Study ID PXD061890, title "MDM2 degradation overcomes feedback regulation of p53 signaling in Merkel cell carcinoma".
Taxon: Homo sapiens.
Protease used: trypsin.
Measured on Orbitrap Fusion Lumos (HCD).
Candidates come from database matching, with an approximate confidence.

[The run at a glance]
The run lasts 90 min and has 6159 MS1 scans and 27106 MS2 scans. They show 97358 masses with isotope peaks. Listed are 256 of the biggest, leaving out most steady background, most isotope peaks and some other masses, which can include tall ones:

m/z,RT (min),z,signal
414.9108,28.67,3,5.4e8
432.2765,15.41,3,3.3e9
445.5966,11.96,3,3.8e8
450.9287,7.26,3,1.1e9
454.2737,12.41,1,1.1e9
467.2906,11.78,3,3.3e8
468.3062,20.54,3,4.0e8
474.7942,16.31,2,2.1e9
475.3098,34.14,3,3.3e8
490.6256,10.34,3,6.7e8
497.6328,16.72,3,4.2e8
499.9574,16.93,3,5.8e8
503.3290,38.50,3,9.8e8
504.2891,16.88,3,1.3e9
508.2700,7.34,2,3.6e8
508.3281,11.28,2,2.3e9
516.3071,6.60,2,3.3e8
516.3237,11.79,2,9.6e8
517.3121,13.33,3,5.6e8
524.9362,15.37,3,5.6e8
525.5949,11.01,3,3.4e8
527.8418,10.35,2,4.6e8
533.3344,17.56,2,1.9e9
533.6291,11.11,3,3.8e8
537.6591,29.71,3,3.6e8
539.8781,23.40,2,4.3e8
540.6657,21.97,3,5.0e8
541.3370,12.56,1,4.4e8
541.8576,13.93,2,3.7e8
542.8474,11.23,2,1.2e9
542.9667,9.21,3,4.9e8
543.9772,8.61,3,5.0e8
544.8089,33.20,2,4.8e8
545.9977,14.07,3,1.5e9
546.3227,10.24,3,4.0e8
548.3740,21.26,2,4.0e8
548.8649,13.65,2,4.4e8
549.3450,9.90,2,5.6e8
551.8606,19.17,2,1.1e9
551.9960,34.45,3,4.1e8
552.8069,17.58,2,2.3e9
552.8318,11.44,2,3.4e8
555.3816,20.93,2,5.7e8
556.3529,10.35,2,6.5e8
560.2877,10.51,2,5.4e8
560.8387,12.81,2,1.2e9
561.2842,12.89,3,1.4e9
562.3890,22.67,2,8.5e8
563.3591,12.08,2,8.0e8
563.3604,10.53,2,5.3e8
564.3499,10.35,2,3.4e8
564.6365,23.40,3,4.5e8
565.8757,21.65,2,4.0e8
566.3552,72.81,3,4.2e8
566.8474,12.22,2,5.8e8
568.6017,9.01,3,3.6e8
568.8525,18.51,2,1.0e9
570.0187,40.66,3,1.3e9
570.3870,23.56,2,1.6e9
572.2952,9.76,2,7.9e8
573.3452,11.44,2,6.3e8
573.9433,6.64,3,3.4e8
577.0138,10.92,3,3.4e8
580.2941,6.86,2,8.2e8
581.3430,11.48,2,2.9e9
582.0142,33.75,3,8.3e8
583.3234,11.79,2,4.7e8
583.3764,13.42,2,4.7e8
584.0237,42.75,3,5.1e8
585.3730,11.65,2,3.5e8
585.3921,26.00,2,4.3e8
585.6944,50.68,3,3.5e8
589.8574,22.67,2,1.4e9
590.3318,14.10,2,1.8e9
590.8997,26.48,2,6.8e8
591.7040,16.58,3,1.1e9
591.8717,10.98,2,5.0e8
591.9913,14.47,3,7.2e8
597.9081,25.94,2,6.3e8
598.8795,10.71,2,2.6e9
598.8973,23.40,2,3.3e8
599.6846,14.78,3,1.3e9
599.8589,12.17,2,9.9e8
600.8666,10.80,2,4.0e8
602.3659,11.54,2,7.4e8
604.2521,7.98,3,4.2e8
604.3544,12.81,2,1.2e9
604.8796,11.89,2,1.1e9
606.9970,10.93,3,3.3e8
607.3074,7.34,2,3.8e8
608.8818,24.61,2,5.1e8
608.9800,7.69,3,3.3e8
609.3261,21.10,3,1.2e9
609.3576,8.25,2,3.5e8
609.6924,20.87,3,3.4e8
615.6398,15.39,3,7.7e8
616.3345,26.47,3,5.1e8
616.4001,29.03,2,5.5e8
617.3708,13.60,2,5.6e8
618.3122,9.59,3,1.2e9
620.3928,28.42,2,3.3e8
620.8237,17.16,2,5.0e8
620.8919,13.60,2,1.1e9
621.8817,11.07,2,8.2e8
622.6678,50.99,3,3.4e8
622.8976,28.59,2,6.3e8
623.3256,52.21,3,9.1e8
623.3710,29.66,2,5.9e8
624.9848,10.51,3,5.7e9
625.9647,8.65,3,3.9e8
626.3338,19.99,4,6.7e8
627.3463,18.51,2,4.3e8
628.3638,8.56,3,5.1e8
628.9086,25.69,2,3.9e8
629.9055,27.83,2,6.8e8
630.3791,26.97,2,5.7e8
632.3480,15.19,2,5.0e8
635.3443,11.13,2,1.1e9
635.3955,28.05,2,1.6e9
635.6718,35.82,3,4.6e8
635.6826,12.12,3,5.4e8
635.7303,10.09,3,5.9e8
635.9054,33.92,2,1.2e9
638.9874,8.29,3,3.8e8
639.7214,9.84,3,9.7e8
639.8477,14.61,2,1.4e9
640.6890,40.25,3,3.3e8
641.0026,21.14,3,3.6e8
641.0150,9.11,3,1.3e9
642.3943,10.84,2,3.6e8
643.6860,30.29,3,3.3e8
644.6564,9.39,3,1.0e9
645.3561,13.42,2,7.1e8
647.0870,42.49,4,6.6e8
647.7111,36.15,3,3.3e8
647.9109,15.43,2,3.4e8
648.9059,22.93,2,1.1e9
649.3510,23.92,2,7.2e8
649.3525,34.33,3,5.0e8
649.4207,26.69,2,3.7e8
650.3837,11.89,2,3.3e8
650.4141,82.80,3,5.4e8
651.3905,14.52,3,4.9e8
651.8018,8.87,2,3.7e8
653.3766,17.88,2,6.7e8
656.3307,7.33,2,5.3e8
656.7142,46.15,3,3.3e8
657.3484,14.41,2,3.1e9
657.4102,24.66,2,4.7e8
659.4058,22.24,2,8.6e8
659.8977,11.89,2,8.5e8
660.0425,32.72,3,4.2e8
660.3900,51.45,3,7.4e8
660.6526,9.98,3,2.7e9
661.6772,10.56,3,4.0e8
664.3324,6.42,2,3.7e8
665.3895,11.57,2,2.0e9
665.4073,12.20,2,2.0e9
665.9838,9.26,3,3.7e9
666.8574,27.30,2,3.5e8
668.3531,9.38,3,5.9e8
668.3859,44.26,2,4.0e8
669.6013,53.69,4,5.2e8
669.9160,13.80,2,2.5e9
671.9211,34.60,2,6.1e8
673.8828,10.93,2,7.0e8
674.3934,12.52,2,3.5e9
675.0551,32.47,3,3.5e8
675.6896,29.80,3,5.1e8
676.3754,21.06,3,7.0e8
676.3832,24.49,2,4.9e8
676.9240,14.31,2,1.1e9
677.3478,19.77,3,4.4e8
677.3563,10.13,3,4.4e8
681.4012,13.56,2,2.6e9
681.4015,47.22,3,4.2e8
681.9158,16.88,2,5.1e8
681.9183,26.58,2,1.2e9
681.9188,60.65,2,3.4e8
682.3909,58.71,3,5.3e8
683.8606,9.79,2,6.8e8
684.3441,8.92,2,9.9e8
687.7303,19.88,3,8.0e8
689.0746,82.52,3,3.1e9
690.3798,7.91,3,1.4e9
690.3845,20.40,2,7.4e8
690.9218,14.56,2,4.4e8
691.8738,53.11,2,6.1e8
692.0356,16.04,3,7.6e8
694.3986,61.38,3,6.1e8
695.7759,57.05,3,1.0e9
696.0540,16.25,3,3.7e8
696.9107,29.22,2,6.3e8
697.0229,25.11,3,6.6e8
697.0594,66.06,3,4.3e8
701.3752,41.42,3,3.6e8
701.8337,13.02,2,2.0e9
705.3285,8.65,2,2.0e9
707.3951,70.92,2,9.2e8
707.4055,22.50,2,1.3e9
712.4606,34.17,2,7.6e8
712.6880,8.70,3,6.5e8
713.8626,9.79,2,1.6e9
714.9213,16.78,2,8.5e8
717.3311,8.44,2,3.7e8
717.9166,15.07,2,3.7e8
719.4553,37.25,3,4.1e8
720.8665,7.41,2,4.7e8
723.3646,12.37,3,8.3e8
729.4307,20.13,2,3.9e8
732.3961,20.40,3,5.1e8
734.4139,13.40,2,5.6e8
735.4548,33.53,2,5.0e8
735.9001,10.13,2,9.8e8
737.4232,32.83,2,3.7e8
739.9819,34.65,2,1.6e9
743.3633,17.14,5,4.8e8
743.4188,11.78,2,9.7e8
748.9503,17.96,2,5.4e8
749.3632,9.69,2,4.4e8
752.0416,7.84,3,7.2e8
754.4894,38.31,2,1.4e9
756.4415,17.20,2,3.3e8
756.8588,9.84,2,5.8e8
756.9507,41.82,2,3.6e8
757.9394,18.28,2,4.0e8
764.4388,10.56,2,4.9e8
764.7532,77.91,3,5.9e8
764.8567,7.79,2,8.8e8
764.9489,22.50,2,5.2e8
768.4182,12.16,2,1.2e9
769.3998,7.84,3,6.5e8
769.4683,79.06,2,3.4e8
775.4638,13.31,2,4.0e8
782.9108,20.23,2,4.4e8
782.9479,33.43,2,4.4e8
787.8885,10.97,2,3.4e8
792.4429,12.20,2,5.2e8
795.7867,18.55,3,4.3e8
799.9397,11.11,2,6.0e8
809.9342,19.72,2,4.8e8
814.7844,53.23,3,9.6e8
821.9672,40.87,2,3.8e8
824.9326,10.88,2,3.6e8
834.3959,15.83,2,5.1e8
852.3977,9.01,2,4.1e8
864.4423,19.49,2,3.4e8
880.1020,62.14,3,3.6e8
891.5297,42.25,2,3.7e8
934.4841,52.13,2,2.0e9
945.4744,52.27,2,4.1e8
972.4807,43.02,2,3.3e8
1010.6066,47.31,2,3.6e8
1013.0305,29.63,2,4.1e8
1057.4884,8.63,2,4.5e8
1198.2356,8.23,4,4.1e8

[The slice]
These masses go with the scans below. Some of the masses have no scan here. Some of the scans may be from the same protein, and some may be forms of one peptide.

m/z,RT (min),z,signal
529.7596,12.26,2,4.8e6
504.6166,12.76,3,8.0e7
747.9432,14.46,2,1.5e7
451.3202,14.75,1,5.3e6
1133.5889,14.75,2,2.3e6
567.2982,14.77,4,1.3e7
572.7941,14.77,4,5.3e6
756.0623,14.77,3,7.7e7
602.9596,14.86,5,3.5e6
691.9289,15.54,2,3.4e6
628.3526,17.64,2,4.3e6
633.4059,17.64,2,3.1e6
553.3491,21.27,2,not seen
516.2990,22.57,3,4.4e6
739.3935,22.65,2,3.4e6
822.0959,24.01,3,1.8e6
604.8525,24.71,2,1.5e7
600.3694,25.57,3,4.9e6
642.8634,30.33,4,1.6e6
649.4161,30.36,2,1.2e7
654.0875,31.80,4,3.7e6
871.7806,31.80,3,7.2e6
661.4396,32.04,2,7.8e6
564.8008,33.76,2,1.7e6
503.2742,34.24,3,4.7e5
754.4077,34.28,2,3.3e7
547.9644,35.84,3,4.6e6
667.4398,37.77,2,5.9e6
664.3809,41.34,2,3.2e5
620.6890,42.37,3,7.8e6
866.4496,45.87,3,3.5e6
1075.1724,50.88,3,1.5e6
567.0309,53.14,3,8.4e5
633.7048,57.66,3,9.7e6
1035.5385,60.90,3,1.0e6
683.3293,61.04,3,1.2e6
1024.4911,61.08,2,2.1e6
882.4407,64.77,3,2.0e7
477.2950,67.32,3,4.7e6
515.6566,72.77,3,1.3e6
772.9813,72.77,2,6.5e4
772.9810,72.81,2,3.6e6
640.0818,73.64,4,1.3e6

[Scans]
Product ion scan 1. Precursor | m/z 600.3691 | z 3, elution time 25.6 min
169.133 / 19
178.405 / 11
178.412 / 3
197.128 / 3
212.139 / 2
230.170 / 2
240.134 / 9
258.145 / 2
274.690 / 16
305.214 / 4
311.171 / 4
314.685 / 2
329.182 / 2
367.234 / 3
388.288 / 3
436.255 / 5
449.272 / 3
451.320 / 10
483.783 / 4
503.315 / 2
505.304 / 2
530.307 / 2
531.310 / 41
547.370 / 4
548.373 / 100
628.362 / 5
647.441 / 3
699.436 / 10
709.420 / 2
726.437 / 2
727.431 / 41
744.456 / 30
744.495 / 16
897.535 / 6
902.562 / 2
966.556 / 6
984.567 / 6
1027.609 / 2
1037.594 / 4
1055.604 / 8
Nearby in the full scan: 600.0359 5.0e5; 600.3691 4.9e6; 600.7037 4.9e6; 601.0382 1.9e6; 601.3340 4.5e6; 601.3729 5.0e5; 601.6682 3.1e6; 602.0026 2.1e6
Interpretation: (ac)-PEPVK(tmtpro)SAPVPK(tmtpro)
Probability: 0.99
Also possible: none in contention
Peak assignments: int(PV-CO) = 169.133, int(PV) = 197.128, y2++ = 274.690, intact tag = 305.214, b5++ = 449.272, y1 = 451.320, b6-H2O++ = 483.783, y2 = 548.373, y3 = 647.441, y4 = 744.495, b5 = 897.535, y6 = 902.562, b6-H2O = 966.556, b6 = 984.567, a7 = 1027.609, b7-H2O = 1037.594, b7 = 1055.604

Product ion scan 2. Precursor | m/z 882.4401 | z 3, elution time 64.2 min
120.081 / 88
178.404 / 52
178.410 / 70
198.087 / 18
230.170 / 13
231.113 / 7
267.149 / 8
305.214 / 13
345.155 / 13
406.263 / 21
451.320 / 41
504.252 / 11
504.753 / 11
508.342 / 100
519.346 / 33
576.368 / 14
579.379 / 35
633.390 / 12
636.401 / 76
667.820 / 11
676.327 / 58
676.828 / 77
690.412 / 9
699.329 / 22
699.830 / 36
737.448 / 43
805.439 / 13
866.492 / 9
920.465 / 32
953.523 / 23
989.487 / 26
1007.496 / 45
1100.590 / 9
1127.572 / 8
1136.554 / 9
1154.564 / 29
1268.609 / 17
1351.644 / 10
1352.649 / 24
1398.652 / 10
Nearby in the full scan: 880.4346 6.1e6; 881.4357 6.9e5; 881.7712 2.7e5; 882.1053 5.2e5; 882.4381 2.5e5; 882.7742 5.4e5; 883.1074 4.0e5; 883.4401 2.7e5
Interpretation: unknown

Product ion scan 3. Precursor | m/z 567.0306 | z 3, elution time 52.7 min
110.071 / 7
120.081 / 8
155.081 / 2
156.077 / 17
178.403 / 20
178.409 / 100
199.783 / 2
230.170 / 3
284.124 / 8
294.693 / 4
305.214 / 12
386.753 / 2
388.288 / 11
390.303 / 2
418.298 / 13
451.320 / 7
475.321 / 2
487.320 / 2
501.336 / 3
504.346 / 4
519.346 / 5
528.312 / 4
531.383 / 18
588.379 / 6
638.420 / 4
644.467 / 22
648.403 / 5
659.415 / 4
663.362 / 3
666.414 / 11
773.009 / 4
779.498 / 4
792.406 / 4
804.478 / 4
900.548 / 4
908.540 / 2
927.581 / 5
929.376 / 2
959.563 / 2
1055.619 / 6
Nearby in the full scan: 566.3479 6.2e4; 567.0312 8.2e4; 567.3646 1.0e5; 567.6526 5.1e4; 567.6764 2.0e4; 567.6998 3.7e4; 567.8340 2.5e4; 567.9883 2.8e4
Interpretation: (tmtpro)-LLLPGELAK(tmtpro)H
Probability: 0.99
Also possible: none in contention
Peak assignments: H immonium = 110.071, y1 = 156.077, int(PGE) = 284.124, y2++ = 294.693, intact tag = 305.214, y4++ = 386.753, a1 = 390.303, b1 = 418.298, y7++ = 528.312, b2 = 531.383, y2 = 588.379, b3 = 644.467, y3 = 659.415, int(PGELAK(tmtpro)) = 900.548, b6 = 927.581, y7 = 1055.619

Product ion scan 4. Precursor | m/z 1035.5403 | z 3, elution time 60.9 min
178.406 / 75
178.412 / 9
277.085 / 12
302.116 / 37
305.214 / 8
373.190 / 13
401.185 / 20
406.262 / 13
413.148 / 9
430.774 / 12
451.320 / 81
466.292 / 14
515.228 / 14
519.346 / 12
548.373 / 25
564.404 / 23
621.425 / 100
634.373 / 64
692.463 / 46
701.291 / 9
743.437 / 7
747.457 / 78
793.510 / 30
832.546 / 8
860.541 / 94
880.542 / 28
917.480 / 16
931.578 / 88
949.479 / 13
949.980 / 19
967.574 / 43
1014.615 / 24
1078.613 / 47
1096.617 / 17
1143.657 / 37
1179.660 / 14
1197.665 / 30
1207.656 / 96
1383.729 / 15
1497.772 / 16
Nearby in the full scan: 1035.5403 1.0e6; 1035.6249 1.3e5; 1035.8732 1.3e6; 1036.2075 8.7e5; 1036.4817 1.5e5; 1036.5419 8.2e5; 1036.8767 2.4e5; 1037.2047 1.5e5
Interpretation: (tmtpro)-TLDLLAM(ox)EPGM(ox)VNGETESSTAGLK(tmtpro)
Probability: 0.99
Also possible: none in contention
Peak assignments: int(M(ox)E) = 277.085, int(PGM(ox)) = 302.116, intact tag = 305.214, int(PGM(ox)V) = 401.185, b1 = 406.262, y1 = 451.320, int(PGM(ox)VN) = 515.228, b2 = 519.346, y2 = 564.404, y3 = 621.425, b3 = 634.373, y4 = 692.463, b4 = 747.457, y5 = 793.510, a5 = 832.546, b5 = 860.541, y6 = 880.542, y16-CH4SO++ = 917.480, b6 = 931.578, y16++ = 949.479, y16++ iso1 = 949.980, y7 = 967.574, b7-CH4SO = 1014.615, b7 = 1078.613, y8 = 1096.617, b8-CH4SO = 1143.657, y9-H2O = 1179.660, y9 = 1197.665, b8 = 1207.656, y11 = 1383.729, y12 = 1497.772

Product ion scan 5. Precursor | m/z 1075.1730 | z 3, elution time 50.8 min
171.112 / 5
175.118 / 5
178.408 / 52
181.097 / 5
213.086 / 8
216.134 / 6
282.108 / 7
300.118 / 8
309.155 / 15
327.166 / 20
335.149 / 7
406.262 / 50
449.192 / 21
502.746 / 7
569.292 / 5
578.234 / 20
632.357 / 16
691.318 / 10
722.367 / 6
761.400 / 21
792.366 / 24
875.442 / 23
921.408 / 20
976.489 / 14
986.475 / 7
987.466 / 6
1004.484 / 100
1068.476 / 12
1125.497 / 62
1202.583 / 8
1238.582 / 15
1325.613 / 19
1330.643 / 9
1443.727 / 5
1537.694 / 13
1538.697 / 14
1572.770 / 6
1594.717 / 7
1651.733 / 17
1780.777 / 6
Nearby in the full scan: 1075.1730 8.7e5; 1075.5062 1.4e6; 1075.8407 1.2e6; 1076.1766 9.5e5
Interpretation: (tmtpro)-TPEENEPTQLEGGPDSLGFETLENC(cam)R
Probability: 0.99
Also possible: none in contention
Peak assignments: int(LG) = 171.112, y1 = 175.118, int(PD) = 213.086, int(PDS-H2O) = 282.108, int(PDS) = 300.118, int(PTQ-H2O) = 309.155, int(PTQ) = 327.166, y2 = 335.149, b1 = 406.262, y3 = 449.192, int(PTQLE) = 569.292, y4 = 578.234, b3 = 632.357, y5 = 691.318, b4 = 761.400, y6 = 792.366, b5 = 875.442, y7 = 921.408, a6 = 976.489, b6-H2O = 986.475, b6-NH3 = 987.466, b6 = 1004.484, y8 = 1068.476, y9 = 1125.497, b8 = 1202.583, y10 = 1238.582, y11 = 1325.613, b9 = 1330.643, b10 = 1443.727, y13 = 1537.694, y13 iso1 = 1538.697, b11 = 1572.770, y14 = 1594.717, y15 = 1651.733, y16 = 1780.777

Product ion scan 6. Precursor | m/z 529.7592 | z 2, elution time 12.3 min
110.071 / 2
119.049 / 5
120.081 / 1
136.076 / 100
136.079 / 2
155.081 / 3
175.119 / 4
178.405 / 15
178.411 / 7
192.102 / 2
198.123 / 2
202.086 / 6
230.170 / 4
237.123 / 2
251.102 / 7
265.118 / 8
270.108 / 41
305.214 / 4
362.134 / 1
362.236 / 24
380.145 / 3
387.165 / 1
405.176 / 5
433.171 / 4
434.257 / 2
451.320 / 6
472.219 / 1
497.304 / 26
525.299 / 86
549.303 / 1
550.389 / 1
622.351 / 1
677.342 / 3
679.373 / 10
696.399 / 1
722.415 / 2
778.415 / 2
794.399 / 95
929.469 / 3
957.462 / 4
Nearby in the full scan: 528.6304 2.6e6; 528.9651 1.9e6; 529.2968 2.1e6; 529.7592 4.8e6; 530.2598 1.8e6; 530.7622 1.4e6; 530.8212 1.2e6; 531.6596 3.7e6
Interpretation: unknown

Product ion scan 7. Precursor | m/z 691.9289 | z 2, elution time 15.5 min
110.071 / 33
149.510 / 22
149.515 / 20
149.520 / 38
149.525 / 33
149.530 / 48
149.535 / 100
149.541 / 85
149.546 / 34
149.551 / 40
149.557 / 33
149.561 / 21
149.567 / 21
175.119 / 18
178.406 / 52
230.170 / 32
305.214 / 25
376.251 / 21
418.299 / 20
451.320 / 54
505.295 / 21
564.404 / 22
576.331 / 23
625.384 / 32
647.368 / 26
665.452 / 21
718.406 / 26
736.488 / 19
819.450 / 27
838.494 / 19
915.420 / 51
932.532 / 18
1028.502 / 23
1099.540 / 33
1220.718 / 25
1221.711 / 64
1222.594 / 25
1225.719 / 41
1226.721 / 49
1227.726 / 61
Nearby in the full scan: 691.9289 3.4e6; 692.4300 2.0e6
Interpretation: (tmtpro)-AEAAATLK(tmtpro)
Probability: 0.99
Also possible: none in contention
Peak assignments: intact tag = 305.214, b1 = 376.251, y1 = 451.320, b2 = 505.295, y2 = 564.404, b3 = 576.331, b4 = 647.368, y3 = 665.452, b5 = 718.406, y4 = 736.488, b6 = 819.450, b7 = 932.532
Likely co-fragmented peptide: (tmtpro)-SYC(cam)AEIAHNVSSK(tmtpro) (3+, m/z 692.03): y3 = 625.384, y5 = 838.494, b5 = 915.420, b6 = 1028.502, b7 = 1099.540

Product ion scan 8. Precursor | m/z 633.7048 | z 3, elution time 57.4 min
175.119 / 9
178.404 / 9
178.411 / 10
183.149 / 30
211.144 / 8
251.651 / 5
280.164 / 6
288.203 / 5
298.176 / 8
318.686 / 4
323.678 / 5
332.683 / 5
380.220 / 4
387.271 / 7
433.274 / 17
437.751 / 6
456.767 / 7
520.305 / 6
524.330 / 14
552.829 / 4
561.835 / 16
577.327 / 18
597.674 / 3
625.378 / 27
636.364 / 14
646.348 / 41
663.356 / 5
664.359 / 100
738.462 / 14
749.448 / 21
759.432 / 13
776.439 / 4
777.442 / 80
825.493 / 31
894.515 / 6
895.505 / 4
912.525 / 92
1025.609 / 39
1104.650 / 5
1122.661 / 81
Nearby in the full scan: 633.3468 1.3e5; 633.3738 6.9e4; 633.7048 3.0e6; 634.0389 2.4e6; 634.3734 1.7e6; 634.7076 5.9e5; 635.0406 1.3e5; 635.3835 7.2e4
Interpretation: (tmtpro)-QSGSLPLSSLTHVLR
Probability: 0.99
Also possible: none in contention
Peak assignments: y1 = 175.119, int(LP-CO) = 183.149, int(LP) = 211.144, int(SLP-H2O) = 280.164, y2 = 288.203, int(SLP) = 298.176, y3 = 387.271, b1 = 433.274, y8++ = 456.767, b2 = 520.305, y4 = 524.330, y10-H2O++ = 552.829, y10++ = 561.835, b3 = 577.327, y5 = 625.378, a4 = 636.364, b4-H2O = 646.348, b4 = 664.359, y6 = 738.462, a5 = 749.448, b5-H2O = 759.432, b5 = 777.442, y7 = 825.493, y8-H2O = 894.515, y8-NH3 = 895.505, y8 = 912.525, y9 = 1025.609, y10-H2O = 1104.650, y10 = 1122.661

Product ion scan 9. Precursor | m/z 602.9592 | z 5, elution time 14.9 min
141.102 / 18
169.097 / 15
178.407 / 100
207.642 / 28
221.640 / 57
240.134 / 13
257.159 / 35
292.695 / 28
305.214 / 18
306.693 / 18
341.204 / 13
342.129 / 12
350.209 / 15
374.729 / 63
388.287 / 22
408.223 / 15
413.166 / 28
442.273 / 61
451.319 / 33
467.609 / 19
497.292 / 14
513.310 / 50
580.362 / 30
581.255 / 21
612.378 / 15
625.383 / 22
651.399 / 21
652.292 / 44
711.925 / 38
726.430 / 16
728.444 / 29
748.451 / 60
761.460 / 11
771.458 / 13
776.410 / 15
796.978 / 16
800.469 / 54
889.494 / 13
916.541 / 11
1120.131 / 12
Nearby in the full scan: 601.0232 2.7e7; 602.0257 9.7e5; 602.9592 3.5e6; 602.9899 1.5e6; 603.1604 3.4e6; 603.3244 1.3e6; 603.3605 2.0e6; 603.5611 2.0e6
Interpretation: (tmtpro)-HAVSEGTK(tmtpro)AVTK(tmtpro)YTSSK(tmtpro)
Probability: 0.99
Also possible: none in contention
Peak assignments: b1++ = 221.640, b2++ = 257.159, intact tag = 305.214, b3++ = 306.693, b4-H2O++ = 341.204, b4++ = 350.209, b1 = 442.273, y1 = 451.319, b9+++ = 497.292, b2 = 513.310, b3 = 612.378, y3 = 625.383, y7++ = 711.925, y4 = 726.430, y12+++ = 728.444, y8++ = 761.460, y13+++ = 771.458, y9++ = 796.978, y14+++ = 800.469, y5 = 889.494

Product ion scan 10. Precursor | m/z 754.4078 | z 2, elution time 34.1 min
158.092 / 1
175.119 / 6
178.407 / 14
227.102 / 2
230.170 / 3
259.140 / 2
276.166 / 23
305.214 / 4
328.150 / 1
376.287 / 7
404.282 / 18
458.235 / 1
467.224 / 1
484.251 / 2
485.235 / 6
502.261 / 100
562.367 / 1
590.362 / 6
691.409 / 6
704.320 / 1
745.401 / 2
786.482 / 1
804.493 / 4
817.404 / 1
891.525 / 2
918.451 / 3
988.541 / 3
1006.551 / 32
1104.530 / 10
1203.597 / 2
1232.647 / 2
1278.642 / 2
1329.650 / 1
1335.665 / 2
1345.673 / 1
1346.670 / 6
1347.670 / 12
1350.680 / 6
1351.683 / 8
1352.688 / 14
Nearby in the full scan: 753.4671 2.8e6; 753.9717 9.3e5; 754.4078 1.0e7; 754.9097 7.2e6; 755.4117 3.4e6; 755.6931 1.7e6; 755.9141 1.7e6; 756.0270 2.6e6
Interpretation: (tmtpro)-VWTLSDPETR
Probability: 0.99
Also possible: none in contention
Peak assignments: y1-NH3 = 158.092, y1 = 175.119, int(PE) = 227.102, y2-NH3 = 259.140, y2 = 276.166, intact tag = 305.214, int(PET) = 328.150, a1 = 376.287, b1 = 404.282, y4-H2O = 484.251, y4-NH3 = 485.235, y4 = 502.261, a2 = 562.367, b2 = 590.362, b3 = 691.409, y6 = 704.320, p-H2O++ = 745.401, b4-H2O = 786.482, b4 = 804.493, y7 = 817.404, b5 = 891.525, y8 = 918.451, b6-H2O = 988.541, b6 = 1006.551, y9 = 1104.530, b8 = 1232.647

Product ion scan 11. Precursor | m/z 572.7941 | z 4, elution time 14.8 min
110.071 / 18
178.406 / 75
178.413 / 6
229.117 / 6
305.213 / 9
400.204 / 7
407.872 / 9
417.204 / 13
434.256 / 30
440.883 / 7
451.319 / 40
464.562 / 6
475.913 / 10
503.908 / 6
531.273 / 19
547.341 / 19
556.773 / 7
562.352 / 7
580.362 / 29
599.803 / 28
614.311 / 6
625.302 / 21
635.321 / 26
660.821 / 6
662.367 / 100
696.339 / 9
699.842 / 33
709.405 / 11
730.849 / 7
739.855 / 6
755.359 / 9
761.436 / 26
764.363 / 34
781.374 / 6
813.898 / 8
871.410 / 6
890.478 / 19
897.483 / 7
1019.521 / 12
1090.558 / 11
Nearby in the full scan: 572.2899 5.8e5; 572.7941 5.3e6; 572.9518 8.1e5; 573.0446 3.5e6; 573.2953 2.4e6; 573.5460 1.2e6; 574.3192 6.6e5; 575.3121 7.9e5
Interpretation: unidentified

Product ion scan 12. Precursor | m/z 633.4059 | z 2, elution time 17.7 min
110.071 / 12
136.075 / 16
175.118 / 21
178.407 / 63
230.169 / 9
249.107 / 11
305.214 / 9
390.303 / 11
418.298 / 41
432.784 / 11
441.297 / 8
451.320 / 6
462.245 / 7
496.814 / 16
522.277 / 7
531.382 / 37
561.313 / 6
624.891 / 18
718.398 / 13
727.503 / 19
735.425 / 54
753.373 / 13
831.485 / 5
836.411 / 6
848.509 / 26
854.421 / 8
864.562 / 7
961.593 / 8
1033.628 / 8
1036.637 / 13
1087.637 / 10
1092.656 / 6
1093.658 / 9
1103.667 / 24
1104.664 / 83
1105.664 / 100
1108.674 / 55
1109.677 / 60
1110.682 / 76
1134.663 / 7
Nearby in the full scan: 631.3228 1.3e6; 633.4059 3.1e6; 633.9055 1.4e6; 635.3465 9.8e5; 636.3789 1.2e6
Interpretation: (tmtpro)-LIPVHQVR
Probability: 0.99
Also possible: none in contention
Peak assignments: H immonium = 110.071, y1 = 175.118, intact tag = 305.214, a1 = 390.303, b1 = 418.298, b5++ = 432.784, int(PVHQ) = 462.245, b6++ = 496.814, y4-NH3 = 522.277, b2 = 531.382, int(PVHQV) = 561.313, p-NH3++ = 624.891, y6-NH3 = 718.398, b4 = 727.503, y6 = 735.425, y7-NH3 = 831.485, y7 = 848.509, b5 = 864.562

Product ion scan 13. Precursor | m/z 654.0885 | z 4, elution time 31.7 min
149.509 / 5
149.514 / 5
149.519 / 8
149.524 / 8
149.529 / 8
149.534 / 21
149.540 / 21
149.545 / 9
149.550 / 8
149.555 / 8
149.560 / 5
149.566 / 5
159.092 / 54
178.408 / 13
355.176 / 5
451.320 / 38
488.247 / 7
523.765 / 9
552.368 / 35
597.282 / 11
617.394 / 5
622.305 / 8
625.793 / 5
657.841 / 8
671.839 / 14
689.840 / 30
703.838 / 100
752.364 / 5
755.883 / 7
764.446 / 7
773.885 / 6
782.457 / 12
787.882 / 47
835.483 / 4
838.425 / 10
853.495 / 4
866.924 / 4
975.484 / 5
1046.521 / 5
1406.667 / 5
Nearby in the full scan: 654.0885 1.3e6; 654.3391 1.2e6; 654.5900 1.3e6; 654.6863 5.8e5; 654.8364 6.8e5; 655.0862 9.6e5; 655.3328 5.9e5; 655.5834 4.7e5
Interpretation: (tmtpro)-EEFQHAM(ox)GGVPAWAETTK(tmtpro)
Probability: 0.99
Also possible: none in contention
Peak assignments: W immonium = 159.092, int(PAW) = 355.176, y1 = 451.320, b5++ = 488.247, b6++ = 523.765, y2 = 552.368, b7++ = 597.282, b8++ = 625.793, b10++ = 703.838, b11++ = 752.364, y4-H2O = 764.446, y4 = 782.457, b12++ = 787.882, y5-H2O = 835.483, b4 = 838.425, y5 = 853.495, b5 = 975.484, b6 = 1046.521, b10 = 1406.667

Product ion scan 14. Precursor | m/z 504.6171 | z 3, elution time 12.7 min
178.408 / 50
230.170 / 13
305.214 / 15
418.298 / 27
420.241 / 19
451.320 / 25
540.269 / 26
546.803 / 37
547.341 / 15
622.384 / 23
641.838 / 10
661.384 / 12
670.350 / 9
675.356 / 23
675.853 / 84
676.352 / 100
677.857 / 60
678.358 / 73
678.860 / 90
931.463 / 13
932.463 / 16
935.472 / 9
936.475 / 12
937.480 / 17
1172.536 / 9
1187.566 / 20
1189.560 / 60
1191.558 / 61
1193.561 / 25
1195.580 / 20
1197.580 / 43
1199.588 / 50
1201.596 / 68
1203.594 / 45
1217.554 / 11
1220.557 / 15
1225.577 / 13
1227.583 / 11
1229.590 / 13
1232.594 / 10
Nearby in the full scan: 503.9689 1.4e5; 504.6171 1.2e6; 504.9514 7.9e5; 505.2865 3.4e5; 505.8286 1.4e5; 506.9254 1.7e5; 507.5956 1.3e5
Interpretation: none found

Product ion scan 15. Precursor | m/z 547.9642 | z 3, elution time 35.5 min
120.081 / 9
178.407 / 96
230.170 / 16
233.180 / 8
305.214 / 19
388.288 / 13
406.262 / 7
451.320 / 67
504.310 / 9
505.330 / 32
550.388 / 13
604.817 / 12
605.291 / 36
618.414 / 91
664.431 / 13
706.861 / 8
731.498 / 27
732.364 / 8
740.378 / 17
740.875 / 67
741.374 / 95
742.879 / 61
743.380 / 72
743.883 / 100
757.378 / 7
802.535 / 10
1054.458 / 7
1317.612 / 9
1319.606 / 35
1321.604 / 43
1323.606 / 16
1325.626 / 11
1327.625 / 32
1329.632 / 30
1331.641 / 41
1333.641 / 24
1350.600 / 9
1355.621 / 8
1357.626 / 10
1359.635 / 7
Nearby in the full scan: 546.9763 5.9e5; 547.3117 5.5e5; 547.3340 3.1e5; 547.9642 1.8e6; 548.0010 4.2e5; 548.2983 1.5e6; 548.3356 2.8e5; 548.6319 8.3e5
Interpretation: no reliable match

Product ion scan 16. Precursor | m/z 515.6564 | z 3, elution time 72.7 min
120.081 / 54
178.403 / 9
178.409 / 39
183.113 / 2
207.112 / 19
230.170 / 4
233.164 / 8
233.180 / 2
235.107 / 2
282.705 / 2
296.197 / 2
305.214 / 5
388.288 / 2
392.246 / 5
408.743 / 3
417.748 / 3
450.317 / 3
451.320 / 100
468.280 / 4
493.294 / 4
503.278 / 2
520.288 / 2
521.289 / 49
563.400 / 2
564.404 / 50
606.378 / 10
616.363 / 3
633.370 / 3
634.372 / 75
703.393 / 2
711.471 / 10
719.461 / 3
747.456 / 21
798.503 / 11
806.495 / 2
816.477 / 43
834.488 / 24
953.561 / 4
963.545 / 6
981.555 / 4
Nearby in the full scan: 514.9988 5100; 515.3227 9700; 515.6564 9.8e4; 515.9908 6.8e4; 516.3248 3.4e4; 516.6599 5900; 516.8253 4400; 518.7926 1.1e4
Interpretation: (tmtpro)-SELLSFIK(tmtpro)
Probability: 0.99
Also possible: none in contention
Peak assignments: F immonium = 120.081, int(SF-CO) = 207.112, int(SF) = 235.107, y2++ = 282.705, intact tag = 305.214, b1 = 392.246, y1 = 451.320, a2 = 493.294, b2-H2O = 503.278, b2 = 521.289, y2 = 564.404, a3 = 606.378, b3-H2O = 616.363, b3 = 634.372, y3 = 711.471, a4 = 719.461, b4 = 747.456, y4 = 798.503, a5 = 806.495, b5-H2O = 816.477, b5 = 834.488, a6 = 953.561, b6-H2O = 963.545, b6 = 981.555

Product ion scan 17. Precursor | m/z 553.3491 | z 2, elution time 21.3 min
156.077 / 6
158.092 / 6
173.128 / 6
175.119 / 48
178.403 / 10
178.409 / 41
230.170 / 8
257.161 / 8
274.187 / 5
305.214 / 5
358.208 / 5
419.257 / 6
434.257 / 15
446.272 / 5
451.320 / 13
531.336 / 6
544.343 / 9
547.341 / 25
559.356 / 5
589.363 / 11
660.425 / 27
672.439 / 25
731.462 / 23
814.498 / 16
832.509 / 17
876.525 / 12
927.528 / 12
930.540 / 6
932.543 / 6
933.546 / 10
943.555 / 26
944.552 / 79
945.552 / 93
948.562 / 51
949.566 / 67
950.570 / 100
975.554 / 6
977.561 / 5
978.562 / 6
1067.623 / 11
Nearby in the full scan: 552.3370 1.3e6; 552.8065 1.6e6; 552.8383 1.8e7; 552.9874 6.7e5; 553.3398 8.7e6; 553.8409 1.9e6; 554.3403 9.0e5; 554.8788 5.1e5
Interpretation: (tmtpro)-ELIATVR
Probability: 0.99
Also possible: none in contention
Peak assignments: y1-NH3 = 158.092, y1 = 175.119, y2-NH3 = 257.161, y2 = 274.187, intact tag = 305.214, y3-NH3 = 358.208, b1 = 434.257, y4 = 446.272, p-H2O++ = 544.343, b2 = 547.341, y5 = 559.356, b3 = 660.425, y6 = 672.439, b4 = 731.462, b5-H2O = 814.498, b5 = 832.509

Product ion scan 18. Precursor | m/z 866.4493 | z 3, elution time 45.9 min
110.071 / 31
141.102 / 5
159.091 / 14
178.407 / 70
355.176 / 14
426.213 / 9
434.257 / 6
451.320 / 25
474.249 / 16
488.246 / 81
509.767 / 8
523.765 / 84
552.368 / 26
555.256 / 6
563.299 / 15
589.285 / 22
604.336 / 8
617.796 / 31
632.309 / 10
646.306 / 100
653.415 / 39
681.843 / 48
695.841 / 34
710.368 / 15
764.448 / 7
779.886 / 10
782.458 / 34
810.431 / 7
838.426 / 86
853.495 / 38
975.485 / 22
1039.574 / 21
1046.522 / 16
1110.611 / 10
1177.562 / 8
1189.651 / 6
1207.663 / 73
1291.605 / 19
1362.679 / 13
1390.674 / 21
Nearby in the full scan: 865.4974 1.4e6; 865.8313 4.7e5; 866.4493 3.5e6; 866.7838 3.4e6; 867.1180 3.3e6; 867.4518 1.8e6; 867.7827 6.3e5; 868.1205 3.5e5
Compared with scan 13, this peptide measures about 16.00 Da lighter. Shared peaks include scan 13's b5, b5++, b6, b6++, y1, y2, y4 and y5. Moved by the same mass, divided by the ion's charge: scan 13's b7++ to 589.285, b8++ to 617.796, b10 to 1390.674, b10++ to 695.841, b12++ to 779.886.
Interpretation: (tmtpro)-EEFQHAMGGVPAWAETTK(tmtpro)
Probability: 0.99
Also possible: none in contention
Peak assignments: H immonium = 110.071, W immonium = 159.091, int(PAW) = 355.176, int(PAWA) = 426.213, b1 = 434.257, y1 = 451.320, b5++ = 488.246, b6++ = 523.765, y2 = 552.368, int(PAWAE) = 555.256, b2 = 563.299, b7++ = 589.285, y8++ = 604.336, b8++ = 617.796, b9++ = 646.306, y3 = 653.415, b10++ = 695.841, b3 = 710.368, y4-H2O = 764.448, b12++ = 779.886, y4 = 782.458, a4 = 810.431, b4 = 838.426, y5 = 853.495, b5 = 975.485, y6 = 1039.574, b6 = 1046.522, y7 = 1110.611, b7 = 1177.562, y8-H2O = 1189.651, y8 = 1207.663, b9 = 1291.605, a10 = 1362.679, b10 = 1390.674

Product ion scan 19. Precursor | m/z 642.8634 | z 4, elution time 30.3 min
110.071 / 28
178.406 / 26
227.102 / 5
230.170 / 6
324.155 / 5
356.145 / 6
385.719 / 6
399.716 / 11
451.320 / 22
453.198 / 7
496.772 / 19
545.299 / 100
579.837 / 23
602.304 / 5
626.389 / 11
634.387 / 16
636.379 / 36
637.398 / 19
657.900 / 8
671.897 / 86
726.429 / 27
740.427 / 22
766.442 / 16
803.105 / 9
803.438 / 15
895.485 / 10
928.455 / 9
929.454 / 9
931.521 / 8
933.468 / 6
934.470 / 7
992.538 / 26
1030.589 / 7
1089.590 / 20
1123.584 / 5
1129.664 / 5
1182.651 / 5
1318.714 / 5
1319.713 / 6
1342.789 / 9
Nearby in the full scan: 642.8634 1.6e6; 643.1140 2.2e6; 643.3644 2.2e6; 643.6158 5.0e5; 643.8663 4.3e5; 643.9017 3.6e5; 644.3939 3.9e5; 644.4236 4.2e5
Interpretation: (tmtpro)-EK(tmtpro)YELAHPPEEWK(tmtpro)
Probability: 0.99
Also possible: none in contention
Peak assignments: H immonium = 110.071, int(PE) = 227.102, int(PPE) = 324.155, int(PEE) = 356.145, y1 = 451.320, int(PPEE) = 453.198, y5++ = 496.772, y6++ = 545.299, b4++ = 579.837, b5++ = 636.379, y2 = 637.398, b6++ = 671.897, b7++ = 740.427, y3 = 766.442, y4 = 895.485, y5 = 992.538, y6 = 1089.590, b6 = 1342.789

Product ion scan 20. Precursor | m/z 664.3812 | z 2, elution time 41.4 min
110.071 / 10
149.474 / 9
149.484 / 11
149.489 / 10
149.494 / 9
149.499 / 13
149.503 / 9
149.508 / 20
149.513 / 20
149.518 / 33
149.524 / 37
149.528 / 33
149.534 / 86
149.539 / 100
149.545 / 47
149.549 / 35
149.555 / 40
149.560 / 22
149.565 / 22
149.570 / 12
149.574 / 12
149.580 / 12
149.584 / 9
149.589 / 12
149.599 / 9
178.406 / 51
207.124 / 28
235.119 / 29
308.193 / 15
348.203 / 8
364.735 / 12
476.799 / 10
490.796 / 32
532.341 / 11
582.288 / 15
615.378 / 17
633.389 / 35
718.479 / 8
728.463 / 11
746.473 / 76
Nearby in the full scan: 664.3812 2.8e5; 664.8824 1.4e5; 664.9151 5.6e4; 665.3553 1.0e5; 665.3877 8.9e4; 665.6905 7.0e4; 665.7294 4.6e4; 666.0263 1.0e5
Interpretation: (tmtpro)-NITLPHLES
Probability: 0.95
Also possible: none in contention
Peak assignments: H immonium = 110.071, int(LPH) = 348.203, b6++ = 490.796, b2 = 532.341, y5 = 582.288, b3-H2O = 615.378, b3 = 633.389, a4 = 718.479, b4-H2O = 728.463, b4 = 746.473

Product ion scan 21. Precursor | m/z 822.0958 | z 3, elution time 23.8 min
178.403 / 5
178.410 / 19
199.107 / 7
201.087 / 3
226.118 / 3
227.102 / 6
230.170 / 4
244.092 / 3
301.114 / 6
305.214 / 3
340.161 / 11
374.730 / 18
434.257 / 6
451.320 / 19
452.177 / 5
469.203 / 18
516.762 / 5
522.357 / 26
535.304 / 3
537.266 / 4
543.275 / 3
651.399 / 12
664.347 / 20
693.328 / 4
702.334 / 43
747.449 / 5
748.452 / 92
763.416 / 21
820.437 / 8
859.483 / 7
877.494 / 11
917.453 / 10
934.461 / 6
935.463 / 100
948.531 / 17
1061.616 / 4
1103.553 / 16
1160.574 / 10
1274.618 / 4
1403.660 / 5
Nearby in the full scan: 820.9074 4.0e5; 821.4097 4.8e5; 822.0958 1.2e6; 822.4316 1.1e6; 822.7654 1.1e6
Interpretation: (tmtpro)-ETEVGDPAGNELAEPEAK(tmtpro)
Probability: 0.99
Also possible: none in contention
Peak assignments: int(EP-CO) = 199.107, int(AE) = 201.087, int(PAG) = 226.118, int(EP) = 227.102, int(NE) = 244.092, int(GNE) = 301.114, intact tag = 305.214, int(PAGN) = 340.161, y4++ = 374.730, b1 = 434.257, y1 = 451.320, int(PAGNE) = 469.203, y2 = 522.357, b2 = 535.304, y3 = 651.399, b3 = 664.347, y4 = 748.452, b4 = 763.416, b5 = 820.437, y5-H2O = 859.483, y5 = 877.494, b6-H2O = 917.453, b6 = 935.463, y6 = 948.531, y7 = 1061.616, b8 = 1103.553, b9 = 1160.574, b10 = 1274.618, b11 = 1403.660

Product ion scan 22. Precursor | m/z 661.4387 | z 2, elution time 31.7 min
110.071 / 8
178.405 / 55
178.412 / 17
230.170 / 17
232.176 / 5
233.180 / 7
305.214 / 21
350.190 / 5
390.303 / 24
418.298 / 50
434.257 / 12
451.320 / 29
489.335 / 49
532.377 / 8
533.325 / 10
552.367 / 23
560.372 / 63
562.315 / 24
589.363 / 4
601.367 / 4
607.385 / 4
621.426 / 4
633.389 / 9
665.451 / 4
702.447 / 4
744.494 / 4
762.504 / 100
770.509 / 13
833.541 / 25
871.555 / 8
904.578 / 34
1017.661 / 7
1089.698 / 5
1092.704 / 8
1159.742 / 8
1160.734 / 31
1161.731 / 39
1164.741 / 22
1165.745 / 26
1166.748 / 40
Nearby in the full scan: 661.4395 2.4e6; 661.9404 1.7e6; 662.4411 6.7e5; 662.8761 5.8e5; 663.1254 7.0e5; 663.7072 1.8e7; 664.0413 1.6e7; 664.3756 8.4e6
Interpretation: (tmtpro)-IAAPLTK(tmtpro)
Probability: 0.90
Also possible: (tmtpro)-LAAPLTK(tmtpro) (0.05)
Peak assignments for the first candidate: intact tag = 305.214, a1 = 390.303, b1 = 418.298, y1 = 451.320, b2 = 489.335, a3 = 532.377, y2 = 552.367, b3 = 560.372, y3 = 665.451, y4-H2O = 744.494, y4 = 762.504, b5 = 770.509, y5 = 833.541, b6 = 871.555, y6 = 904.578

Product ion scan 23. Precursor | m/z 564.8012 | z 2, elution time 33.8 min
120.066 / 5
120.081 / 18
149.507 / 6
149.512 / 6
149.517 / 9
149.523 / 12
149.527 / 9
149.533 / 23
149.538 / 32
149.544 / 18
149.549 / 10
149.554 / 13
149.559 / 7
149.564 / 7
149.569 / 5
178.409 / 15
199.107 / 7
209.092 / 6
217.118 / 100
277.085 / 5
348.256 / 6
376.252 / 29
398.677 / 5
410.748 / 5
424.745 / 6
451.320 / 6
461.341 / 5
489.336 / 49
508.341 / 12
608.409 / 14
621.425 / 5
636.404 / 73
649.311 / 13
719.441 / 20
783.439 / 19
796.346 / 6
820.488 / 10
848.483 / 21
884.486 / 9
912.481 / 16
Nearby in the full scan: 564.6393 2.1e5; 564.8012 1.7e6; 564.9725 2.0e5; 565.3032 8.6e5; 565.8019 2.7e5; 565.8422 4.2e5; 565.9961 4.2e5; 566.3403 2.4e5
Interpretation: (tmtpro)-ALFM(ox)EPT
Probability: 0.99
Also possible: none in contention
Peak assignments: y1 = 120.066, F immonium = 120.081, y2-H2O = 199.107, y2 = 217.118, int(M(ox)E) = 277.085, a1 = 348.256, b1 = 376.252, a2 = 461.341, b2 = 489.336, a3 = 608.409, b3 = 636.404, b4-CH4SO = 719.441, b4 = 783.439, b5-CH4SO = 848.483, a5 = 884.486, b5 = 912.481

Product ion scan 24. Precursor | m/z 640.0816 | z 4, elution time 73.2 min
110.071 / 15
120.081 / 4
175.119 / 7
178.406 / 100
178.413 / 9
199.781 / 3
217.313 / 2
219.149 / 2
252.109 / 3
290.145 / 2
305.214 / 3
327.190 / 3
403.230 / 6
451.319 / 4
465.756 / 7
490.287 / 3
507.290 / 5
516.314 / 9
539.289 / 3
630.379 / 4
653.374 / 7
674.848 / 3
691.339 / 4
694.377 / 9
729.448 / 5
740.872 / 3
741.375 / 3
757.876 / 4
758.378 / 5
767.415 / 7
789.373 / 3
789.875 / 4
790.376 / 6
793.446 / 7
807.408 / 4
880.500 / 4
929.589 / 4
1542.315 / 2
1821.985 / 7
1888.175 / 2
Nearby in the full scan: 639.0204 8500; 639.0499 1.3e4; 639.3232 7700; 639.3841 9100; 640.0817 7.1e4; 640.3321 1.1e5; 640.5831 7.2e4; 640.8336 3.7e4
Interpretation: (tmtpro)-M(ox)LEVHFVGDDDVLNHILDR
Probability: 0.99
Also possible: none in contention
Peak assignments: H immonium = 110.071, F immonium = 120.081, y1 = 175.119, y2 = 290.145, intact tag = 305.214, y5++ = 327.190, y3 = 403.230, b5++ = 465.756, y8++ = 490.287, y4 = 516.314, b6++ = 539.289, b3-CH4SO = 630.379, y5 = 653.374, b9++ = 674.848, y12++ = 691.339, b3 = 694.377, b4-CH4SO = 729.448, y13++ = 740.872, y13++ iso1 = 741.375, y6 = 767.415, b11++ = 789.875, b11++ iso1 = 790.376, b4 = 793.446, y7 = 880.500

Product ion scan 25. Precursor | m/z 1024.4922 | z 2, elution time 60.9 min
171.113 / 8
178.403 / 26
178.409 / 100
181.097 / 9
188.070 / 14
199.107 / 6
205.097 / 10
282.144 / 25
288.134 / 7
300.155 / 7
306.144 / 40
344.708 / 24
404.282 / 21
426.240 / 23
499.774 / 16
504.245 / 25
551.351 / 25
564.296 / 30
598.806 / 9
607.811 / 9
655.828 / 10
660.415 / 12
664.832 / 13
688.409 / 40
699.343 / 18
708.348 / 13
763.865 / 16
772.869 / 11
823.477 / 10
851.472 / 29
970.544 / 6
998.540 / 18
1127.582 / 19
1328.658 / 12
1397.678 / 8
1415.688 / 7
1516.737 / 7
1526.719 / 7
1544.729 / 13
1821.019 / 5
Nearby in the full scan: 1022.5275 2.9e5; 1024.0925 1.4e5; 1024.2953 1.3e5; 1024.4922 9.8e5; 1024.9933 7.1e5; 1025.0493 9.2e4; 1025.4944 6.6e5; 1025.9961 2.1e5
Interpretation: (tmtpro)-VFHYFESNSEPTTW
Probability: 0.99
Also possible: none in contention
Peak assignments: int(PT-CO) = 171.113, int(PT-H2O) = 181.097, int(PT) = 199.107, y1 = 205.097, int(PTT-H2O) = 282.144, y2-H2O = 288.134, int(PTT) = 300.155, y2 = 306.144, b1 = 404.282, y4 = 504.245, b2 = 551.351, b7-H2O++ = 598.806, b7++ = 607.811, b8-H2O++ = 655.828, a3 = 660.415, b8++ = 664.832, b3 = 688.409, b9-H2O++ = 699.343, b9++ = 708.348, b10-H2O++ = 763.865, b10++ = 772.869, a4 = 823.477, b4 = 851.472, a5 = 970.544, b5 = 998.540, b6 = 1127.582, b8 = 1328.658, b9-H2O = 1397.678, b9 = 1415.688, a10 = 1516.737, b10-H2O = 1526.719, b10 = 1544.729

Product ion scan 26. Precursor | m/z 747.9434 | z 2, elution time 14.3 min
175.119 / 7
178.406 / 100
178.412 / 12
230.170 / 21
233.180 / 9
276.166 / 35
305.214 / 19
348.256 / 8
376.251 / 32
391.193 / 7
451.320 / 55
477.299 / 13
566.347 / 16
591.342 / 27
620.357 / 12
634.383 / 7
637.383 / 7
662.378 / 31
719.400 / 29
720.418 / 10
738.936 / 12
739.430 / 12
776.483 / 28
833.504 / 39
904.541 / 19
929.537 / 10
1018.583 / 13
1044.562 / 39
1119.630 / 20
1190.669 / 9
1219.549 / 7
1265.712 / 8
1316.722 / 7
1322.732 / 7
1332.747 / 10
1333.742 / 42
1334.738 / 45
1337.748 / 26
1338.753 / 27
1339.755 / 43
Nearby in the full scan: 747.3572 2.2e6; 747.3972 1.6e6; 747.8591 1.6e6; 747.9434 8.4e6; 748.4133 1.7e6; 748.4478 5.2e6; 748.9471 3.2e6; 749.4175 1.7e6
Interpretation: (tmtpro)-ATNAGPLDK(tmtpro)
Probability: 0.99
Also possible: none in contention
Peak assignments: intact tag = 305.214, a1 = 348.256, b1 = 376.251, y1 = 451.320, b2 = 477.299, y2 = 566.347, b3 = 591.342, a4 = 634.383, b4 = 662.378, b5 = 719.400, p-H2O++ = 738.936, p-NH3++ = 739.430, y4 = 776.483, y5 = 833.504, y6 = 904.541, b7 = 929.537, y7 = 1018.583, b8 = 1044.562, y8 = 1119.630

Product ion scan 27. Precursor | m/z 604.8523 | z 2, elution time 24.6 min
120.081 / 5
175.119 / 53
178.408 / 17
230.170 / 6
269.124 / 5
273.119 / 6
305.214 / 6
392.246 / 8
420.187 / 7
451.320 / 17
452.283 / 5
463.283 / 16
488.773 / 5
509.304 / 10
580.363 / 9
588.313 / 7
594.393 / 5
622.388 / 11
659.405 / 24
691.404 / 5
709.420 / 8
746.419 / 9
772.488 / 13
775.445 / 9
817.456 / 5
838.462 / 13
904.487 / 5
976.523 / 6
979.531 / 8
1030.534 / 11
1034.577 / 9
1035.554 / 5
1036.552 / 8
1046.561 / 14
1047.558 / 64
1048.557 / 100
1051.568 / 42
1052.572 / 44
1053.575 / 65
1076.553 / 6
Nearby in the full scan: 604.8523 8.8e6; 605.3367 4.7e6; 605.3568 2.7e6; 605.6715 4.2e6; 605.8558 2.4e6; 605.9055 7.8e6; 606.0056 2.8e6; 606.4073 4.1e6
Interpretation: (tmtpro)-SAPVIFDR
Probability: 0.99
Also possible: none in contention
Peak assignments: F immonium = 120.081, y1 = 175.119, y2-NH3 = 273.119, intact tag = 305.214, b1 = 392.246, y3-NH3 = 420.187, b2 = 463.283, b4 = 659.405, y6 = 746.419, b5 = 772.488, y7 = 817.456, b7 = 1034.577

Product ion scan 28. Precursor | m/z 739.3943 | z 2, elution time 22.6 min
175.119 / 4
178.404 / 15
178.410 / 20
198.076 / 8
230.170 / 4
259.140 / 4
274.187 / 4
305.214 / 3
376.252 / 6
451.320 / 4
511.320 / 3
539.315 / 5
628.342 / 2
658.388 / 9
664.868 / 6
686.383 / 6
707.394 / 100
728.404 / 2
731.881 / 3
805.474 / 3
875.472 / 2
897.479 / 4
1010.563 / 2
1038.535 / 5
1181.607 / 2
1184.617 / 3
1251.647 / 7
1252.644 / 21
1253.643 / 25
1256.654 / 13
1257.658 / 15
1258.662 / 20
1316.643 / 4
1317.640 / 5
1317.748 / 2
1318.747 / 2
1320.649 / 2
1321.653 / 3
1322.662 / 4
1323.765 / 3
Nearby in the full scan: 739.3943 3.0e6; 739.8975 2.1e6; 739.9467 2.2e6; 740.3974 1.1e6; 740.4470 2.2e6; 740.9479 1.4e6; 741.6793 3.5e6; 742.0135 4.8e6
Interpretation: (tmtpro)-AYFM(ox)QLQTR
Probability: 0.90
Also possible: none in contention
Peak assignments: y1 = 175.119, y2-NH3 = 259.140, intact tag = 305.214, b1 = 376.252, a2 = 511.320, b2 = 539.315, y5-NH3 = 628.342, a3 = 658.388, b3 = 686.383, p-CH4SO++ = 707.394, y6-CH4SO = 728.404, y7-CH4SO = 875.472, b5-CH4SO = 897.479, b6-CH4SO = 1010.563, y8-CH4SO = 1038.535, b7-H2O = 1184.617

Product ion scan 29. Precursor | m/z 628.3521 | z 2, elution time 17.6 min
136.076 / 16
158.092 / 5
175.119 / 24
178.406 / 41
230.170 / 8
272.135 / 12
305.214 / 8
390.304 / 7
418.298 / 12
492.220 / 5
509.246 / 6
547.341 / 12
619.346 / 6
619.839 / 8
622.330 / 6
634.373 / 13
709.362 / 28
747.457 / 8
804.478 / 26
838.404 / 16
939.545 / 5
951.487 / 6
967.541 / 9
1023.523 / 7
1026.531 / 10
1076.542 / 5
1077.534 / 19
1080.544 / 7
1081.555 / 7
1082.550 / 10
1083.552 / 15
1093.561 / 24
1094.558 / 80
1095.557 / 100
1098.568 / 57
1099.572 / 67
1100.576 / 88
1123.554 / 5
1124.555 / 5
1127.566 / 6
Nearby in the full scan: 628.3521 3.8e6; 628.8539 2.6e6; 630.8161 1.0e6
Interpretation: (tmtpro)-IESLGYNR
Probability: 0.99
Also possible: none in contention
Peak assignments: Y immonium = 136.076, y1-NH3 = 158.092, y1 = 175.119, y2-NH3 = 272.135, intact tag = 305.214, a1 = 390.304, b1 = 418.298, y4-NH3 = 492.220, y4 = 509.246, b2 = 547.341, p-H2O++ = 619.346, p-NH3++ = 619.839, y5 = 622.330, b3 = 634.373, y6 = 709.362, b4 = 747.457, b5 = 804.478, y7 = 838.404, a6 = 939.545, b6 = 967.541

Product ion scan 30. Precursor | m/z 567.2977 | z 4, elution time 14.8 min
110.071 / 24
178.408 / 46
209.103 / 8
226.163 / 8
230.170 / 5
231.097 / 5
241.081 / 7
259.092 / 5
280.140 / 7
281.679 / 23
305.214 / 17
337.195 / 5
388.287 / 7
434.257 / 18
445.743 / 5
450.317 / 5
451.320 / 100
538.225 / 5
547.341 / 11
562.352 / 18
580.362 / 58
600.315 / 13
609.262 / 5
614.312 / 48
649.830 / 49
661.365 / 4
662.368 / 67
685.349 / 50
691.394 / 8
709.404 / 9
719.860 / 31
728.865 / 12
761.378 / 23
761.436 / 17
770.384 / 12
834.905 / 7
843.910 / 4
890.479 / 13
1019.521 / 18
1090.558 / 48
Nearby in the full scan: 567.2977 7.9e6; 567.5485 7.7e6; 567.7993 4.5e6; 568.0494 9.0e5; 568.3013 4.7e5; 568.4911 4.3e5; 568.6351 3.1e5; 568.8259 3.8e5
Interpretation: (tmtpro)-ELDVEEAHAASTEEK(tmtpro)
Probability: 0.99
Also possible: none in contention
Peak assignments: H immonium = 110.071, int(AH) = 209.103, y1++ = 226.163, int(TE) = 231.097, int(EE-H2O) = 241.081, int(EE) = 259.092, int(AHA) = 280.140, y2-H2O++ = 281.679, intact tag = 305.214, b1 = 434.257, y1 = 451.320, b2 = 547.341, y2-H2O = 562.352, y2 = 580.362, b8++ = 614.312, b9++ = 649.830, b3 = 662.368, b10++ = 685.349, y3-H2O = 691.394, y3 = 709.404, b11-H2O++ = 719.860, b11++ = 728.865, b4 = 761.436, b12-H2O++ = 770.384, b13-H2O++ = 834.905, b13++ = 843.910, b5 = 890.479, b6 = 1019.521, b7 = 1090.558

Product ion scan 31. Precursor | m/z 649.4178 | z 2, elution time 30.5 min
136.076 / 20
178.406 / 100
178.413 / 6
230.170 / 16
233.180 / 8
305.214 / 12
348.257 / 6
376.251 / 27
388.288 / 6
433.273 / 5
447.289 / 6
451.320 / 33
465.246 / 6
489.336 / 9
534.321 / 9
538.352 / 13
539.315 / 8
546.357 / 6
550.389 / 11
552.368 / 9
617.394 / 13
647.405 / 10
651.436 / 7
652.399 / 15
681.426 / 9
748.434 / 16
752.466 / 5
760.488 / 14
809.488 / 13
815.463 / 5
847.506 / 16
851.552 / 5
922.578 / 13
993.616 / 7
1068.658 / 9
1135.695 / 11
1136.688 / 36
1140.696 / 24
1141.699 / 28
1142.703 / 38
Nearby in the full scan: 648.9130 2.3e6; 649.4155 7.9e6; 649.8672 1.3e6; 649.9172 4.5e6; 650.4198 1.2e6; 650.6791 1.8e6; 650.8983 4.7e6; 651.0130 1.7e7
Interpretation: (tmtpro)-AASLLSK(tmtpro)
Probability: 0.90
Also possible: none in contention
Peak assignments: intact tag = 305.214, a1 = 348.257, b1 = 376.251, b2 = 447.289, y1 = 451.320, b3 = 534.321, y2 = 538.352, b4 = 647.405, y3 = 651.436, b5 = 760.488, y5 = 851.552
Likely co-fragmented peptide: (tmtpro)-ALGAMVK(tmtpro) (2+, m/z 649.41): b2 = 489.336, b3 = 546.357, y2 = 550.389, b4 = 617.394, y3 = 681.426, b5 = 748.434, y4 = 752.466, y5 = 809.488, b6 = 847.506

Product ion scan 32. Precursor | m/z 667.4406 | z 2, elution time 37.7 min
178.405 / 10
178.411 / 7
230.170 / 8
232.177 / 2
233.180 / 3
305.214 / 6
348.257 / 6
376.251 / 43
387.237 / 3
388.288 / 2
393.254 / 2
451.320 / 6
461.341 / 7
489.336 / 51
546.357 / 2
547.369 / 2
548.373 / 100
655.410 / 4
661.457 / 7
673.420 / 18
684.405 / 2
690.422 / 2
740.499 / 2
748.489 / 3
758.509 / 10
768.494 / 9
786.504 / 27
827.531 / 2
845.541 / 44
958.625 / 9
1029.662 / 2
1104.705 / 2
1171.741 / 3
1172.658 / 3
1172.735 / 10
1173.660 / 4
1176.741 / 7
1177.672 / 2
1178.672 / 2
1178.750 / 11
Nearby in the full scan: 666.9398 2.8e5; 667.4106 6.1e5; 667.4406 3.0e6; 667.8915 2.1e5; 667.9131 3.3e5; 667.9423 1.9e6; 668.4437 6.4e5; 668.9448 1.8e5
Interpretation: (tmtpro)-ALPSIPK(tmtpro)
Probability: 0.99
Also possible: none in contention
Peak assignments: intact tag = 305.214, a1 = 348.257, b1 = 376.251, y1 = 451.320, a2 = 461.341, b2 = 489.336, y2 = 548.373, b4-H2O = 655.410, y3 = 661.457, b4 = 673.420, y4 = 748.489, a5 = 758.509, b5-H2O = 768.494, b5 = 786.504, y5-H2O = 827.531, y5 = 845.541, y6 = 958.625

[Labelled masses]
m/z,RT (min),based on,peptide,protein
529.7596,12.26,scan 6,unknown,-
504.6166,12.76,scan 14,unknown,-
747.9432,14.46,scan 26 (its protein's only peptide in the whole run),(tmtpro)-ATNAGPLDK(tmtpro),MED1 (rests on one peptide)
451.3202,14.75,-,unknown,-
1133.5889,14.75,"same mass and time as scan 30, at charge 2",(tmtpro)-ELDVEEAHAASTEEK(tmtpro),DCPS
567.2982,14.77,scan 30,(tmtpro)-ELDVEEAHAASTEEK(tmtpro),DCPS
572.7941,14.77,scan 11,unknown,-
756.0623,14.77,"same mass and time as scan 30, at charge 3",(tmtpro)-ELDVEEAHAASTEEK(tmtpro),DCPS
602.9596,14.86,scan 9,(tmtpro)-HAVSEGTK(tmtpro)AVTK(tmtpro)YTSSK(tmtpro),H2BC14 (or a close relative)
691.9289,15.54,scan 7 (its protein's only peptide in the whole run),(tmtpro)-AEAAATLK(tmtpro),SAYSD1 (rests on one peptide)
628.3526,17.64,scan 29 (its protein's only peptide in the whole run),(tmtpro)-IESLGYNR,ALG13 (or a close relative) (rests on one peptide)
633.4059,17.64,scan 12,(tmtpro)-LIPVHQVR,UTP18
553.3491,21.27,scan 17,(tmtpro)-ELIATVR,FLOT2
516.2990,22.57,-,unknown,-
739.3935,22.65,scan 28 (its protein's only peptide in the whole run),(tmtpro)-AYFM(ox)QLQTR,POLR3K (rests on one peptide)
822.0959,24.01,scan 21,(tmtpro)-ETEVGDPAGNELAEPEAK(tmtpro),DUS3L
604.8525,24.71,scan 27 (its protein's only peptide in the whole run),(tmtpro)-SAPVIFDR,SNX2 (rests on one peptide)
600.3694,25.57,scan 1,(ac)-PEPVK(tmtpro)SAPVPK(tmtpro),H2BC14
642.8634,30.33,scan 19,(tmtpro)-EK(tmtpro)YELAHPPEEWK(tmtpro),PTK2
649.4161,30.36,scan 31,(tmtpro)-AASLLSK(tmtpro),PHKB
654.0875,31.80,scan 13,(tmtpro)-EEFQHAM(ox)GGVPAWAETTK(tmtpro),UTP18
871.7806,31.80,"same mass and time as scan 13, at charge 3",(tmtpro)-EEFQHAM(ox)GGVPAWAETTK(tmtpro),UTP18
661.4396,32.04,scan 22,(tmtpro)-IAAPLTK(tmtpro),FLOT2 (or a close relative)
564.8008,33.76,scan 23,(tmtpro)-ALFM(ox)EPT,ABCF1
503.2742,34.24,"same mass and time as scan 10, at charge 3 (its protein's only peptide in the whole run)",(tmtpro)-VWTLSDPETR,WDR1 (rests on one peptide)
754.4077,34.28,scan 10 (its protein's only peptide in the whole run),(tmtpro)-VWTLSDPETR,WDR1 (rests on one peptide)
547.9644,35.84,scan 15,unknown,-
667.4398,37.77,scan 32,(tmtpro)-ALPSIPK(tmtpro),PTK2
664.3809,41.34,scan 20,(tmtpro)-NITLPHLES,DCPS
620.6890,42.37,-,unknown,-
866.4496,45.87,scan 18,(tmtpro)-EEFQHAMGGVPAWAETTK(tmtpro),UTP18
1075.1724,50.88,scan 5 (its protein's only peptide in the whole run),(tmtpro)-TPEENEPTQLEGGPDSLGFETLENC(cam)R,GNPTG (rests on one peptide)
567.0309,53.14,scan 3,(tmtpro)-LLLPGELAK(tmtpro)H,H2BC14 (or a close relative)
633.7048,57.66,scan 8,(tmtpro)-QSGSLPLSSLTHVLR,ORC2
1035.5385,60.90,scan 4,(tmtpro)-TLDLLAM(ox)EPGM(ox)VNGETESSTAGLK(tmtpro),INTS8
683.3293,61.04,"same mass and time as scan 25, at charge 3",(tmtpro)-VFHYFESNSEPTTW,PTK2
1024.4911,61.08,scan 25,(tmtpro)-VFHYFESNSEPTTW,PTK2
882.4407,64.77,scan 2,unknown,-
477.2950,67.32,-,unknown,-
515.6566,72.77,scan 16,(tmtpro)-SELLSFIK(tmtpro),INTS8
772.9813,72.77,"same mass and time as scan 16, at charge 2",(tmtpro)-SELLSFIK(tmtpro),INTS8
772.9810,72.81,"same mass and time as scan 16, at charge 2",(tmtpro)-SELLSFIK(tmtpro),INTS8
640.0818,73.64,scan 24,(tmtpro)-M(ox)LEVHFVGDDDVLNHILDR,ORC2

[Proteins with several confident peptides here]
- Scans 1, 3 and 9: 3 peptides of Histone H2B type 1-M (H2BC14, Q99879). These scans cover residues 2-12 and 101-126 of its 126 residues. 2 of the peptides could also come from a close relative.
- Scans 4 and 16: 2 peptides of Integrator complex subunit 8 (INTS8, Q75QN2). These scans cover residues 219-242 and 755-762 of its 995 residues.
- Scans 8 and 24: 2 peptides of Origin recognition complex subunit 2 (ORC2, Q13416). These scans cover residues 11-29 and 468-482 of its 577 residues.
- Scans 12, 13 and 18: 2 peptides of U3 small nucleolar RNA-associated protein 18 homolog (UTP18, Q9Y5J1). These scans cover residues 184-201 and 330-337 of its 556 residues.
- Scans 17 and 22: 2 peptides of Flotillin-2 (FLOT2, Q14254). These scans cover residues 281-287 and 371-377 of its 428 residues. 1 of the peptides could also come from a close relative.
- Scans 19, 25 and 32: 3 peptides of Focal adhesion kinase 1 (PTK2, Q05397). These scans cover residues 39-52, 109-121 and 369-375 of its 1052 residues.
- Scans 20 and 30: 2 peptides of m7GpppX diphosphatase (DCPS, Q96C86). These scans cover residues 14-28 and 160-168 of its 337 residues.